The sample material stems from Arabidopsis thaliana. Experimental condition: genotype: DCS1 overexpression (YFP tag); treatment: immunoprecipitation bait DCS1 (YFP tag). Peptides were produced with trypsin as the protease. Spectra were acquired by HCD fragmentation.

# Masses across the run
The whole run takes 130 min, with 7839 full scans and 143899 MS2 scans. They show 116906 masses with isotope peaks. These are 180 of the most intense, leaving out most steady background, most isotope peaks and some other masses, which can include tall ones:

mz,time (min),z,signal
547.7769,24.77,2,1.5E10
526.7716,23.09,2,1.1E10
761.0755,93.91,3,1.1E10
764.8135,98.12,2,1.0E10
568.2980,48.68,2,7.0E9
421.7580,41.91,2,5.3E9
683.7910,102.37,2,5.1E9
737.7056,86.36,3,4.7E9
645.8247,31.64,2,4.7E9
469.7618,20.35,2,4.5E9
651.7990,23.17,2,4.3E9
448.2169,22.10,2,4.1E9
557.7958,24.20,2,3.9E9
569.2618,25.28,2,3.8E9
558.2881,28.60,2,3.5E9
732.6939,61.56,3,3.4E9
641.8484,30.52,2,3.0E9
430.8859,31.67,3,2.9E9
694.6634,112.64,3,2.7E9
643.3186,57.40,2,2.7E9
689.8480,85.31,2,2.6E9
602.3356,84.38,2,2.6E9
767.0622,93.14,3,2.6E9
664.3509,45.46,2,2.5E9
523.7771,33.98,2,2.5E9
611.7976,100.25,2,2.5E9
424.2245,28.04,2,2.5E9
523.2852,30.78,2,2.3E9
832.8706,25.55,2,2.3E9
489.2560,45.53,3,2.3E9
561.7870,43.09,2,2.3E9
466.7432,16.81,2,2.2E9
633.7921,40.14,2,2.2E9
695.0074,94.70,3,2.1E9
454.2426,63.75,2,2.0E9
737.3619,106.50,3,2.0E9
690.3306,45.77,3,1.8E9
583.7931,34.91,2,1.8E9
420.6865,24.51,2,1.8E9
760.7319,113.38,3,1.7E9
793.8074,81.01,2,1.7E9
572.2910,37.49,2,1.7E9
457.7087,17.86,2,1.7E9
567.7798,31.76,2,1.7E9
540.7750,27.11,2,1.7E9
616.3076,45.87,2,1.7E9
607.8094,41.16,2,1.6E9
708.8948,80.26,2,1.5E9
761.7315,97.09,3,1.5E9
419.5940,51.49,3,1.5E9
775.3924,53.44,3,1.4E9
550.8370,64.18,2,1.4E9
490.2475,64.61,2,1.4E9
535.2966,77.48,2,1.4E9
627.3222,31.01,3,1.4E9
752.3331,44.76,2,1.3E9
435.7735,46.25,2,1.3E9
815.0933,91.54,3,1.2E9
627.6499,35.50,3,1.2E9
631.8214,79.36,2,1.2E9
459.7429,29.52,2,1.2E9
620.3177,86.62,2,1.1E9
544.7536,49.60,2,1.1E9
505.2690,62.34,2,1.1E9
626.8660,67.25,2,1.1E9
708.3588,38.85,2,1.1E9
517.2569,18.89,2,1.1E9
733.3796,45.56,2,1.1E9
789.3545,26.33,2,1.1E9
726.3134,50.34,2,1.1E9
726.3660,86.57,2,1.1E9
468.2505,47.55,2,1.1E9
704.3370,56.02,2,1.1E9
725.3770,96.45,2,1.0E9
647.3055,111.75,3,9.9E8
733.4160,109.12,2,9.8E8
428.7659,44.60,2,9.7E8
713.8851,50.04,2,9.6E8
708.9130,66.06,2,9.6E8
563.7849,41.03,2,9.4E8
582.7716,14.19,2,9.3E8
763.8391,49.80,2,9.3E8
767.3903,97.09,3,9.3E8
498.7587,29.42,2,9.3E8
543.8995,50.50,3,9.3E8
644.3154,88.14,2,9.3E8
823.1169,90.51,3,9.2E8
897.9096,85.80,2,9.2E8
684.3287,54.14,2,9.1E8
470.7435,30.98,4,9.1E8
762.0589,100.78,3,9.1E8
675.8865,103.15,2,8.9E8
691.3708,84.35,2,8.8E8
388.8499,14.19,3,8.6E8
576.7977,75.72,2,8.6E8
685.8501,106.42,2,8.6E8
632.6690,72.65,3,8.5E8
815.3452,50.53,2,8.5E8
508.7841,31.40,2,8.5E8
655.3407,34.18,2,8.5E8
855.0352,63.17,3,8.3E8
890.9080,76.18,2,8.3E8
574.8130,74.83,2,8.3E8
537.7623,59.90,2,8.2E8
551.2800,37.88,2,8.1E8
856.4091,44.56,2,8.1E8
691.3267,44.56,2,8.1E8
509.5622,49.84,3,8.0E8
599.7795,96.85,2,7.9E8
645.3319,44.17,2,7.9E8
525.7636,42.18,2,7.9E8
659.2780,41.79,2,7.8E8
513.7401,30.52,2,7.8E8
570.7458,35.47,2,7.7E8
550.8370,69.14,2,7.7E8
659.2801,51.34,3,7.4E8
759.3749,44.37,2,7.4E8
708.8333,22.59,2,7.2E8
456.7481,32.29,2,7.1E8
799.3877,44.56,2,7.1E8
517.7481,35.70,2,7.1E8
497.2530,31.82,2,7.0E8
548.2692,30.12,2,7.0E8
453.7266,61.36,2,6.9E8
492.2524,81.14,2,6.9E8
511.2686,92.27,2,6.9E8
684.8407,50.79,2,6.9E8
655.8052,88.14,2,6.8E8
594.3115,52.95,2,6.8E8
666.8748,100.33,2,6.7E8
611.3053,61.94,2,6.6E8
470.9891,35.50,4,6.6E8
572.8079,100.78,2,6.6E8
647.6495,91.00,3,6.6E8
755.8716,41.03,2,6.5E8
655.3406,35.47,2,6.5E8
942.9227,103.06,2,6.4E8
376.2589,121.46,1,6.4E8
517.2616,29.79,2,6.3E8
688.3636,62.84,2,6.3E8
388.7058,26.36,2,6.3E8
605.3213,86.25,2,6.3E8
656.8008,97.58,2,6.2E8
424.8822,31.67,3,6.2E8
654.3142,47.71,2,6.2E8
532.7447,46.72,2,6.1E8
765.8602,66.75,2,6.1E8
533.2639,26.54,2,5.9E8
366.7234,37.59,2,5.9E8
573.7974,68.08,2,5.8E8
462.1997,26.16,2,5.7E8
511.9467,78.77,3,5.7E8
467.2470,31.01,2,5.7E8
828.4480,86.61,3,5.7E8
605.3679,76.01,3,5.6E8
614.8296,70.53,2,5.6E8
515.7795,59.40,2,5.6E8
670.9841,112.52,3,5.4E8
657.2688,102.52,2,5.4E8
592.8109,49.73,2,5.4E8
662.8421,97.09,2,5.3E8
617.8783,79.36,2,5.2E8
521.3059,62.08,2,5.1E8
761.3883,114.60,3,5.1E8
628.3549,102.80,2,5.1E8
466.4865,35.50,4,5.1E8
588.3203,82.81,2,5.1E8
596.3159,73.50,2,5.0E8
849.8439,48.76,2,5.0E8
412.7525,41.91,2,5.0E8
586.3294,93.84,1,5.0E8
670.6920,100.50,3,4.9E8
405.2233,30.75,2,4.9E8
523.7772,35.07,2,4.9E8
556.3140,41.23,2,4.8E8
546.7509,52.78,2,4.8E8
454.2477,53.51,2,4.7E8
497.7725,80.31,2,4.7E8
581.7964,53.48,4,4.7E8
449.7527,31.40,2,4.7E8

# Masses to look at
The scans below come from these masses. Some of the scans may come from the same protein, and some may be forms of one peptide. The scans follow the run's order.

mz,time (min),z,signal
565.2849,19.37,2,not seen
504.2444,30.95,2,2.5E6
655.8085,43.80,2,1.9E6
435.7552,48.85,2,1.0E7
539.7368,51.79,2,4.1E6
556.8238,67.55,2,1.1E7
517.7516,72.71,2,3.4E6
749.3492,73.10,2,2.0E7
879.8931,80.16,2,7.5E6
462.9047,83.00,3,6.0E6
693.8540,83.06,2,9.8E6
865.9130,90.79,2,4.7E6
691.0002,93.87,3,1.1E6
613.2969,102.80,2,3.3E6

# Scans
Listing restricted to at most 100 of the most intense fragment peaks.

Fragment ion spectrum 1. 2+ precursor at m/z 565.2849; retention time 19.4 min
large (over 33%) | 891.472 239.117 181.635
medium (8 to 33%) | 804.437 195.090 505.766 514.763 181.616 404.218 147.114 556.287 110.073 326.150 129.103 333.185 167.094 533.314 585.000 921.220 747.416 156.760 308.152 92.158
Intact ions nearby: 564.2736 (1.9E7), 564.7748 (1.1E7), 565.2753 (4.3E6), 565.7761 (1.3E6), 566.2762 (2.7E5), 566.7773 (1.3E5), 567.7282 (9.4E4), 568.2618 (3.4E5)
Interpretation: THSGPFVAGEK - 99%
From: Glutathione S-transferase DHAR2 (DHAR2, Q9FRL8)
Ion assignments:
110.073,immonium H
129.103,y1-H2O
147.114,y1
239.117,b2
326.150,b3
333.185,y3
404.218,y4
505.766,y10-H2O(2+)
514.763,y10(2+)
556.287,p-H2O(2+)
747.416,y7
804.437,y8
891.472,y9

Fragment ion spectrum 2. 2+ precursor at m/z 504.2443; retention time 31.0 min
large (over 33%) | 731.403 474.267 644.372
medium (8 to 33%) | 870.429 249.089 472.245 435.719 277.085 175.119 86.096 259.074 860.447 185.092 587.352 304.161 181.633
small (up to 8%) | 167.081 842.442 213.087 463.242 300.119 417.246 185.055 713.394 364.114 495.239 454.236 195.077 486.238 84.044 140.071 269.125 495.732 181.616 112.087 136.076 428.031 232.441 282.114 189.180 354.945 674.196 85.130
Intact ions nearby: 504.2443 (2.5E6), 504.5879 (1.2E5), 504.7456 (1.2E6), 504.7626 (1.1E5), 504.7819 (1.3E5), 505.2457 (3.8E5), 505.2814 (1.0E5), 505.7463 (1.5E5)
Interpretation: M(ox)ESGLGLER - 99%
From: Clathrin heavy chain 2 (CHC2, Q0WLB5) (or a close relative)
Ion assignments:
84.044,immonium E-H2O
86.096,immonium L/I
112.087,immonium R-NH3
175.119,y1
213.087,b2-CH4SO
249.089,a2
259.074,b2-H2O
277.085,b2
300.119,b3-CH4SO
304.161,y2
364.114,b3
417.246,y3
472.245,p-CH4SO(2+)
474.267,y4
495.239,p-H2O(2+)
495.732,p-NH3(2+)
587.352,y5
644.372,y6
713.394,y7-H2O
731.403,y7
842.442,y8-H2O
860.447,y8

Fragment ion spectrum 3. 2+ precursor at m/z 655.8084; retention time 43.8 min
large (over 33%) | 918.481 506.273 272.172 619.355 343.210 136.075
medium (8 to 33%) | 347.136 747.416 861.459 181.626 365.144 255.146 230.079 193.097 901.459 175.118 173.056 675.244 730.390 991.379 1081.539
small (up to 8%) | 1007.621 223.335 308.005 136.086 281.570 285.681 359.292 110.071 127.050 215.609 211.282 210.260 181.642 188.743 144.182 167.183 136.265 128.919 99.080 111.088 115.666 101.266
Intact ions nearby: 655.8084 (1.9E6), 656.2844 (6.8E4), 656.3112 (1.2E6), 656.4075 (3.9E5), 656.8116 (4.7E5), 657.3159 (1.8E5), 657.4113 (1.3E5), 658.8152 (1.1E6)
Interpretation: GDGYGNQIYAPR - 99%
From: Embryo-specific protein ATS3B (ATS3B, Q6NPM5)
Ion assignments:
136.075,immonium Y
173.056,b2
175.118,y1
230.079,b3
255.146,y2-NH3
272.172,y2
343.210,y3
506.273,y4
619.355,y5
675.244,b7-NH3
730.390,y6-NH3
747.416,y6
861.459,y7
901.459,y8-NH3
918.481,y8
1081.539,y9

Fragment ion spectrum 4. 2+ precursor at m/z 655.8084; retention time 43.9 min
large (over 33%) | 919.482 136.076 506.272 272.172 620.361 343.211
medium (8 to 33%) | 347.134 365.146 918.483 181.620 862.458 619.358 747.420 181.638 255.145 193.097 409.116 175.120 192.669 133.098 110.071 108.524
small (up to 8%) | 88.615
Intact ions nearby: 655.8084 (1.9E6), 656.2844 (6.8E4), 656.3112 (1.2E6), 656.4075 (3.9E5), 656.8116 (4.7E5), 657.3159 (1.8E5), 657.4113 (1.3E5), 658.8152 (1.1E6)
The same precursor as scan 3 and at about the same time. Recurring here: that scan's y1, y2, y3, y4, y5, y6 and y8.
Interpretation: GDGYGNQIYAPR - 99%
From: Embryo-specific protein ATS3B (ATS3B, Q6NPM5)
Ion assignments:
136.076,immonium Y
175.120,y1
255.145,y2-NH3
272.172,y2
343.211,y3
506.272,y4
619.358,y5
747.420,y6
918.483,y8

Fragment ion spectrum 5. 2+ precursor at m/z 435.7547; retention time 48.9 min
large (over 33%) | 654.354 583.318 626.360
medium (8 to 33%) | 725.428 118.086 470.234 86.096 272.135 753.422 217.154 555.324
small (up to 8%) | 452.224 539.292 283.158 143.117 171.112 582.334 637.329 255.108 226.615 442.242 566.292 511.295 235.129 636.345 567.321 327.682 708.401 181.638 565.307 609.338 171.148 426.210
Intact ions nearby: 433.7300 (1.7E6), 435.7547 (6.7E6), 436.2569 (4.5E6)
Interpretation: RDPTLAVV - 99%
From: Clathrin heavy chain 2 (CHC2, Q0WLB5) (or a close relative)
Ion assignments:
86.096,immonium L/I
118.086,y1
143.117,internal-AV-CO
171.112,internal-AV
217.154,y2
226.615,b4-H2O(2+)
255.108,b2-NH3
272.135,b2
283.158,b5-H2O(2+)
327.682,b6(2+)
442.242,a4
452.224,b4-H2O
470.234,b4
555.324,a5
565.307,b5-H2O
566.292,b5-NH3
583.318,b5
626.360,a6
636.345,b6-H2O
637.329,b6-NH3
654.354,b6
725.428,a7
753.422,b7

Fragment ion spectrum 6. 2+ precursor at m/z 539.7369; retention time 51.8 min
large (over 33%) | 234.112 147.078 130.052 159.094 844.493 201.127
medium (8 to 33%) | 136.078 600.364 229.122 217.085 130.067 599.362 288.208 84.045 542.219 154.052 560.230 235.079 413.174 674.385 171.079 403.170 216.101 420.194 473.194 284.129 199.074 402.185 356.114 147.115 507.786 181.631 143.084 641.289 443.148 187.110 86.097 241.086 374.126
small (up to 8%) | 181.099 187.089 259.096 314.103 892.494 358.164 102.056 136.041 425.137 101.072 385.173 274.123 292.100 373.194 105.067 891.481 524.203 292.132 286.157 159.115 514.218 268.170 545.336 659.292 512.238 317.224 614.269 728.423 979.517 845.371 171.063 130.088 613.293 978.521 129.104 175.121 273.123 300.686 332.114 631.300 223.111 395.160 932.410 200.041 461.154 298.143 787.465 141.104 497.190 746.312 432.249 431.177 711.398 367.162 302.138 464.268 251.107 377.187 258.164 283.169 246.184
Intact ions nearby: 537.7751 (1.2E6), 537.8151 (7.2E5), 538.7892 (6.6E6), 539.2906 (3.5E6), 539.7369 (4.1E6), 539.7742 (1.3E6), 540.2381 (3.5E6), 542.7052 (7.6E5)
Interpretation: VEEDSVWSQ - 99%
From: Clathrin heavy chain 2 (CHC2, Q0WLB5)
Ion assignments:
84.045,immonium E-H2O
101.072,immonium Q
102.056,immonium E
130.052,y1-NH3
147.078,y1
159.094,immonium W
159.115,internal-SV-CO
187.110,internal-SV
201.127,a2
216.101,y2-H2O
217.085,y2-NH3
229.122,b2
234.112,y2
241.086,internal-EE-H2O
258.164,internal-VW-CO
259.096,internal-EE
274.123,internal-WS
284.129,internal-DSV-H2O
286.157,internal-VW
302.138,internal-DSV
314.103,internal-EDS-H2O
332.114,internal-EDS
356.114,internal-EED-H2O
358.164,b3
373.194,internal-SVW
374.126,internal-EED
402.185,y3-H2O
403.170,y3-NH3
420.194,y3
473.194,b4
542.219,b5-H2O
560.230,b5
631.300,a6
641.289,b6-H2O
659.292,b6
845.371,b7
932.410,b8

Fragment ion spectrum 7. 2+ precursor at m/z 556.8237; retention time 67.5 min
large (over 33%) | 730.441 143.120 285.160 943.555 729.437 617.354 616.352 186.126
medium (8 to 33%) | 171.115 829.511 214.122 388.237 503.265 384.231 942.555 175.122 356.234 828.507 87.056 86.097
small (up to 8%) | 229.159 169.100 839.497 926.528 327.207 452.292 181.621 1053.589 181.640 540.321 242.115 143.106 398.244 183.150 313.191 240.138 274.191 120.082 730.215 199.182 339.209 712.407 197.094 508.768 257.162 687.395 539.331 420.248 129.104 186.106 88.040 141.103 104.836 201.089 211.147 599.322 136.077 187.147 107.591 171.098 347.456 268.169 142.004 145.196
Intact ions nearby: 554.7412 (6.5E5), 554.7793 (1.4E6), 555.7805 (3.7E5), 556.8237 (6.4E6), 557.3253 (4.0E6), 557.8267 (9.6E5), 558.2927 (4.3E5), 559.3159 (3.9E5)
Interpretation: AVNVLLDNVR - 99%
From: Clathrin heavy chain 2 (CHC2, Q0WLB5) (or a close relative)
Ion assignments:
86.097,immonium L/I
87.056,immonium N
88.040,immonium D
143.120,a2
171.115,b2
175.122,y1
186.126,internal-VN-CO
214.122,internal-VN
257.162,a3
274.191,y2
285.160,b3
313.191,internal-VNV
327.207,internal-NVL
356.234,a4
384.231,b4
388.237,y3
503.265,y4
599.322,y5-NH3
616.352,y5
712.407,y6-NH3
729.437,y6
828.507,y7
942.555,y8

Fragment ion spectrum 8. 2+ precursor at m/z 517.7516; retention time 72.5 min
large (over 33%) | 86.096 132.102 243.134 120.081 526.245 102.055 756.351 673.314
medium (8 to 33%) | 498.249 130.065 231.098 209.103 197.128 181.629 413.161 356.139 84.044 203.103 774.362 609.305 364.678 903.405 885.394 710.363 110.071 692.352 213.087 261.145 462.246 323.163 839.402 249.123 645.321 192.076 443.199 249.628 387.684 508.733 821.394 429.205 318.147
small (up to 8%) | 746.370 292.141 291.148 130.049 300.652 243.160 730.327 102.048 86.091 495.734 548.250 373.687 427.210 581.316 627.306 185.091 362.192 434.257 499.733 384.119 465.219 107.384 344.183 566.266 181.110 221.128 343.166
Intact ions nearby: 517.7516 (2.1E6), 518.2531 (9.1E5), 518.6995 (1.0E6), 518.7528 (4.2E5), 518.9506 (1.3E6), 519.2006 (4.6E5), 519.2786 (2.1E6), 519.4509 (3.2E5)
Interpretation: AHM(ox)GIFTEL - 99%
From: Clathrin heavy chain 2 (CHC2, Q0WLB5) (or a close relative)
Ion assignments:
84.044,immonium E-H2O
86.096,immonium L/I
102.055,immonium E
110.071,immonium H
120.081,immonium F
132.102,y1
181.110,a2
203.103,internal-TE-CO
209.103,b2
213.087,internal-TE-H2O
221.128,internal-FT-CO
231.098,internal-TE
243.134,y2-H2O
249.123,internal-FT
261.145,y2
292.141,b3-CH4SO
318.147,internal-M(ox)GI
344.183,y3-H2O
356.139,b3
362.192,y3
387.684,b7(2+)
413.161,b4
443.199,b8-H2O(2+)
462.246,b5-CH4SO
465.219,internal-M(ox)GIF
498.249,a5
526.245,b5
645.321,a6
673.314,b6
710.363,b7-CH4SO
746.370,a7
756.351,b7-H2O
774.362,b7
839.402,b8-CH4SO
885.394,b8-H2O
903.405,b8

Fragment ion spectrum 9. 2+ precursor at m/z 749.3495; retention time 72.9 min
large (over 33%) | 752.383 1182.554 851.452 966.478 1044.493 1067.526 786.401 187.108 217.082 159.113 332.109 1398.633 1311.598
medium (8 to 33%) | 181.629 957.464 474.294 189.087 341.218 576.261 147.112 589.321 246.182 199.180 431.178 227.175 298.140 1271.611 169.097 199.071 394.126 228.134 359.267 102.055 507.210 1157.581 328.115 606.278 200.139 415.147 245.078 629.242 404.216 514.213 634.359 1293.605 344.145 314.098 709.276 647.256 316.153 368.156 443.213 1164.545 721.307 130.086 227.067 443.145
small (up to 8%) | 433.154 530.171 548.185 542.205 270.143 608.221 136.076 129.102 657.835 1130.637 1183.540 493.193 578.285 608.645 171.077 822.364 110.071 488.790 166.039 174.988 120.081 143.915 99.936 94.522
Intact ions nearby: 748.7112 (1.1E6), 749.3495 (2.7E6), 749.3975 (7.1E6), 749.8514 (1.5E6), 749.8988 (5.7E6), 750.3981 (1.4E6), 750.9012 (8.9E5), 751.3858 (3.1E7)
Interpretation: VSEDTDVYDDLVK - 99%
From: Clathrin heavy chain 2 (CHC2, Q0WLB5)
Ion assignments:
102.055,immonium E
129.102,y1-H2O
130.086,y1-NH3
136.076,immonium Y
147.112,y1
159.113,a2
169.097,b2-H2O
187.108,b2
189.087,internal-SE-CO
199.071,internal-SE-H2O
217.082,internal-SE
227.067,internal-ED-H2O
245.078,internal-ED
246.182,y2
298.140,b3-H2O
314.098,internal-SED-H2O
316.153,b3
332.109,internal-SED
344.145,internal-DDL
359.267,y3
394.126,internal-YDD
431.178,b4
433.154,internal-SEDT
443.213,internal-DDLV
474.294,y4
493.193,internal-DVYD
507.210,internal-YDDL
514.213,b5-H2O
589.321,y5
629.242,b6-H2O
647.256,b6
752.383,y6
851.452,y7
966.478,y8
1067.526,y9
1164.545,y10-H2O
1182.554,y10
1311.598,y11
1398.633,y12
Probably co-isolated: ILNLSGNPIGDEGAK [z=2] - b2 227.175, b3 341.218, y4 404.216, y6 576.261, y8 786.401, y10 957.464, y11 1044.493, y12 1157.581

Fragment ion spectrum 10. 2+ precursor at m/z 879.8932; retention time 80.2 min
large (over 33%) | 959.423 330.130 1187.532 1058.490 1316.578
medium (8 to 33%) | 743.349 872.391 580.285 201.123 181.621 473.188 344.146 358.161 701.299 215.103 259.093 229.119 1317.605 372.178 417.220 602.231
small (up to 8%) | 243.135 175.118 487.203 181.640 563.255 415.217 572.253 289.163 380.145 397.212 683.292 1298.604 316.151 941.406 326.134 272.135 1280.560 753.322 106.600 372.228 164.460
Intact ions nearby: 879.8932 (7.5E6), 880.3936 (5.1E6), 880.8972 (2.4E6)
Interpretation: VDDLEEVSEYYQNR - 99%
From: Clathrin heavy chain 2 (CHC2, Q0WLB5) (or a close relative)
Ion assignments:
175.118,y1
201.123,internal-DL-CO
215.103,b2
229.119,internal-DL
243.135,internal-LE
259.093,internal-EE
272.135,y2-NH3
289.163,y2
316.151,internal-EVS
330.130,b3
344.146,internal-DDL
358.161,internal-DLE
372.178,internal-LEE
380.145,internal-SEY
417.220,y3
473.188,internal-DDLE
487.203,internal-DLEE
563.255,y4-NH3
572.253,b5
580.285,y4
683.292,b6-H2O
701.299,b6
743.349,y5
872.391,y6
941.406,y7-H2O
959.423,y7
1058.490,y8
1187.532,y9
1316.578,y10

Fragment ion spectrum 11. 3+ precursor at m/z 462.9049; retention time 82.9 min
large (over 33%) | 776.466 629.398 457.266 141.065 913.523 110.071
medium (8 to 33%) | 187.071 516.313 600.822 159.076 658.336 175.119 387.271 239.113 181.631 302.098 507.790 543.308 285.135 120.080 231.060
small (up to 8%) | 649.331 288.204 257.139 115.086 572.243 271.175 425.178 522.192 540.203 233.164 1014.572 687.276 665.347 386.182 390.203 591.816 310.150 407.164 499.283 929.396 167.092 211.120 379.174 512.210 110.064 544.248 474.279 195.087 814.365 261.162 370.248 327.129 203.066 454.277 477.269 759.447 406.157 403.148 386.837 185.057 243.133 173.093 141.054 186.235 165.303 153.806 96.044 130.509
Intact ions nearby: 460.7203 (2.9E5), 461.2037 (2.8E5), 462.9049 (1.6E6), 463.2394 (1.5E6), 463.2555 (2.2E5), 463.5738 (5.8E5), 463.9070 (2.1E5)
Interpretation: ADDATHFLEVIR - 99%
From: Clathrin heavy chain 2 (CHC2, Q0WLB5)
Ion assignments:
110.071,immonium H
120.080,immonium F
159.076,a2
173.093,internal-AT
175.119,y1
187.071,b2
203.066,internal-DD-CO
211.120,internal-TH-CO
231.060,internal-DD
233.164,internal-FL-CO
239.113,internal-TH
243.133,internal-LE
257.139,internal-HF-CO
261.162,internal-FL
271.175,y2-NH3
285.135,internal-HF
288.204,y2
302.098,b3
310.150,internal-ATH
370.248,y3-NH3
386.182,internal-THF
387.271,y3
390.203,internal-FLE
403.148,internal-DDAT
425.178,internal-DATH
457.266,y7(2+)
499.283,y4-NH3
507.790,y8(2+)
516.313,y4
543.308,y9(2+)
591.816,y10-H2O(2+)
600.822,y10(2+)
629.398,y5
649.331,y11-H2O(2+)
658.336,y11(2+)
776.466,y6
913.523,y7
1014.572,y8

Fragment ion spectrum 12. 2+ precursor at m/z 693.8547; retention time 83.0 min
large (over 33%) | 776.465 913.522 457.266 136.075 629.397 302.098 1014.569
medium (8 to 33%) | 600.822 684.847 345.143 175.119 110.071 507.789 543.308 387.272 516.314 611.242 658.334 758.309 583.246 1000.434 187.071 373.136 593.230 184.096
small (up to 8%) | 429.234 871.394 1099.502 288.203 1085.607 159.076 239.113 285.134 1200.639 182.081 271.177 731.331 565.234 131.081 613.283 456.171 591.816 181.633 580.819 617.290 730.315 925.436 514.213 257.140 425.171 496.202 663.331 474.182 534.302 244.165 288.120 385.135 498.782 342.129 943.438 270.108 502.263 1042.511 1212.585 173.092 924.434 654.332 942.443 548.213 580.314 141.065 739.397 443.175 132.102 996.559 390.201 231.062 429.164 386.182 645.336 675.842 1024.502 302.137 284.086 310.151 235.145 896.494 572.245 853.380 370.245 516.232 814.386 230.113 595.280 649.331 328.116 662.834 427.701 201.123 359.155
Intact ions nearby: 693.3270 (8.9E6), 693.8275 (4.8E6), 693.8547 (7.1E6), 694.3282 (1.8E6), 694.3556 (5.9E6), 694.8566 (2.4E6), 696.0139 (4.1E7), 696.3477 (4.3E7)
Same neutral mass as scan 11, in a different charge state and at about the same time. Shared peaks include scan 11's y6, y7, y7(2+), y8, y8(2+), y9(2+), y10(2+) and y11(2+).
Interpretation: ADDATHFLEVIR - 99%
From: Clathrin heavy chain 2 (CHC2, Q0WLB5)
Ion assignments:
110.071,immonium H
159.076,a2
173.092,internal-AT
175.119,y1
187.071,b2
231.062,internal-DD
239.113,internal-TH
257.140,internal-HF-CO
270.108,internal-DAT-H2O
271.177,y2-NH3
284.086,b3-H2O
285.134,internal-HF
288.120,internal-DAT
288.203,y2
302.098,b3
310.151,internal-ATH
370.245,y3-NH3
373.136,b4
386.182,internal-THF
387.272,y3
390.201,internal-FLE
456.171,b5-H2O
457.266,y7(2+)
474.182,b5
498.782,y8-H2O(2+)
507.789,y8(2+)
516.314,y4
534.302,y9-H2O(2+)
543.308,y9(2+)
583.246,a6
591.816,y10-H2O(2+)
593.230,b6-H2O
600.822,y10(2+)
611.242,b6
629.397,y5
649.331,y11-H2O(2+)
658.334,y11(2+)
684.847,p-H2O(2+)
730.315,a7
758.309,b7
776.465,y6
853.380,b8-H2O
871.394,b8
896.494,y7-NH3
913.522,y7
996.559,y8-H2O
1000.434,b9
1014.569,y8
1085.607,y9
1099.502,b10
1200.639,y10
1212.585,b11

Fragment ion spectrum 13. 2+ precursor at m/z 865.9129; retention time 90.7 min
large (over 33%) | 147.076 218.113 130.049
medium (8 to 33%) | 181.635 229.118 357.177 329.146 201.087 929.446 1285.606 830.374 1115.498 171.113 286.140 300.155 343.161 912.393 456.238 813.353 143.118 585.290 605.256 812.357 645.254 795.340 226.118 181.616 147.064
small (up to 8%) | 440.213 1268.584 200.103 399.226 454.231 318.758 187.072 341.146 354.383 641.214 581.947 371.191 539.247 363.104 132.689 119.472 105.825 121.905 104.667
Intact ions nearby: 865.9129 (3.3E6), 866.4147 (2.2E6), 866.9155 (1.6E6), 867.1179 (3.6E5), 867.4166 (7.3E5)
Interpretation: LDNFDGPAVGEVAVEAQ - 99%
From: Clathrin heavy chain 2 (CHC2, Q0WLB5)
Ion assignments:
130.049,y1-NH3
143.118,internal-AV-CO
147.076,y1
171.113,internal-AV
187.072,internal-GE
200.103,y2-H2O
201.087,y2-NH3
218.113,y2
226.118,internal-GPA
229.118,b2
286.140,internal-VGE
300.155,internal-EVA
329.146,y3-H2O
341.146,internal-DGPA
343.161,b3
357.177,internal-AVGE
371.191,internal-AVEA
399.226,internal-EVAV
454.231,internal-PAVGE
605.256,b5
645.254,b6-NH3
812.357,b8-H2O
830.374,b8
1115.498,b11
1268.584,b13-NH3
1285.606,b13

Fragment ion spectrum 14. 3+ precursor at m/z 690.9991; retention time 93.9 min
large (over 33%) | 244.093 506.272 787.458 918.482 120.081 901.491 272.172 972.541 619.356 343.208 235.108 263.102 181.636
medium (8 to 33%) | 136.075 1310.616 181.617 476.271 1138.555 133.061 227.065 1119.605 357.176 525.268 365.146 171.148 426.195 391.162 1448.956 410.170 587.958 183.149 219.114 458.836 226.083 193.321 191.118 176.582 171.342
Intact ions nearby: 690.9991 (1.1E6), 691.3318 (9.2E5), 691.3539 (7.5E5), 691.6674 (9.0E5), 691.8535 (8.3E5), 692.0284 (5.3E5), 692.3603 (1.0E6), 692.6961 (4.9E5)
Compared with scan 3, this peptide measures about 760.37 Da heavier. Recurring here: scan 3's y2, y3, y4, y5 and y8.
Interpretation: DQISVAFGDGYGNQIYAPR - 99%
From: Embryo-specific protein ATS3B (ATS3B, Q6NPM5)
Ion assignments:
120.081,immonium F
136.075,immonium Y
191.118,internal-AF-CO
219.114,internal-AF
226.083,b2-H2O
227.065,b2-NH3
235.108,internal-YA
244.093,b2
272.172,y2
343.208,y3
357.176,b3
391.162,internal-AFGD
426.195,b4-H2O
506.272,y4
525.268,b5-H2O
619.356,y5
918.482,y8
1138.555,y10
1310.616,y12

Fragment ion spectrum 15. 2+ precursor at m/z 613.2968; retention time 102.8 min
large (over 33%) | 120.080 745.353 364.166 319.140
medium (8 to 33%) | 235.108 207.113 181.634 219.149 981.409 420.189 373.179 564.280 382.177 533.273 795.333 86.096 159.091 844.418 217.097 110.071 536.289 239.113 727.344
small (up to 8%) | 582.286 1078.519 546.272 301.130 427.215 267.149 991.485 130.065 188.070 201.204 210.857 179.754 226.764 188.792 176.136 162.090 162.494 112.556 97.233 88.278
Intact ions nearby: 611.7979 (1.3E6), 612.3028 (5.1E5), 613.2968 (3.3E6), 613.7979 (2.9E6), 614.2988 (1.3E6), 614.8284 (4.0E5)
Interpretation: FSFVPDLTHY - 99%
From: Clathrin heavy chain 2 (CHC2, Q0WLB5)
Ion assignments:
86.096,immonium L/I
110.071,immonium H
120.080,immonium F
207.113,a2
217.097,b2-H2O
235.108,b2
239.113,internal-TH
301.130,y2-H2O
319.140,y2
364.166,b3-H2O
373.179,y6(2+)
382.177,b3
420.189,y3
533.273,y4
564.280,internal-PDLTH
727.344,y6-H2O
745.353,y6
844.418,y7
991.485,y8
1078.519,y9

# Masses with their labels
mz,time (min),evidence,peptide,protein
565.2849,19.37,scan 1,THSGPFVAGEK,DHAR2
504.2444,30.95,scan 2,M(ox)ESGLGLER,CHC2 (or a close relative)
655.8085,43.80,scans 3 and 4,GDGYGNQIYAPR,ATS3B
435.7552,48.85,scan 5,RDPTLAVV,CHC2 (or a close relative)
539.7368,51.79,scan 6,VEEDSVWSQ,CHC2
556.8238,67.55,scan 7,AVNVLLDNVR,CHC2 (or a close relative)
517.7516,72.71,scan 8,AHM(ox)GIFTEL,CHC2 (or a close relative)
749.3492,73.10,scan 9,VSEDTDVYDDLVK,CHC2
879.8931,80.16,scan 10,VDDLEEVSEYYQNR,CHC2 (or a close relative)
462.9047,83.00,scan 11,ADDATHFLEVIR,CHC2
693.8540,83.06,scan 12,ADDATHFLEVIR,CHC2
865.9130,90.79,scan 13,LDNFDGPAVGEVAVEAQ,CHC2
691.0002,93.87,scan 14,DQISVAFGDGYGNQIYAPR,ATS3B
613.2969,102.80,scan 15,FSFVPDLTHY,CHC2

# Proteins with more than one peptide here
- Scans 2, 5, 6, 7, 8, 9, 10, 11, 12, 13 and 15: 10 peptides of Clathrin heavy chain 2 (CHC2, Q0WLB5). These scans cover residues 795-804, 926-933, 1061-1077, 1095-1104, 1116-1124, 1145-1169, 1294-1307 and 1317-1334 of its 1703 residues. 5 of the peptides could also come from a close relative.
- Scans 3, 4 and 14: 2 peptides of Embryo-specific protein ATS3B (ATS3B, Q6NPM5). These scans cover residues 66-84 of its 190 residues.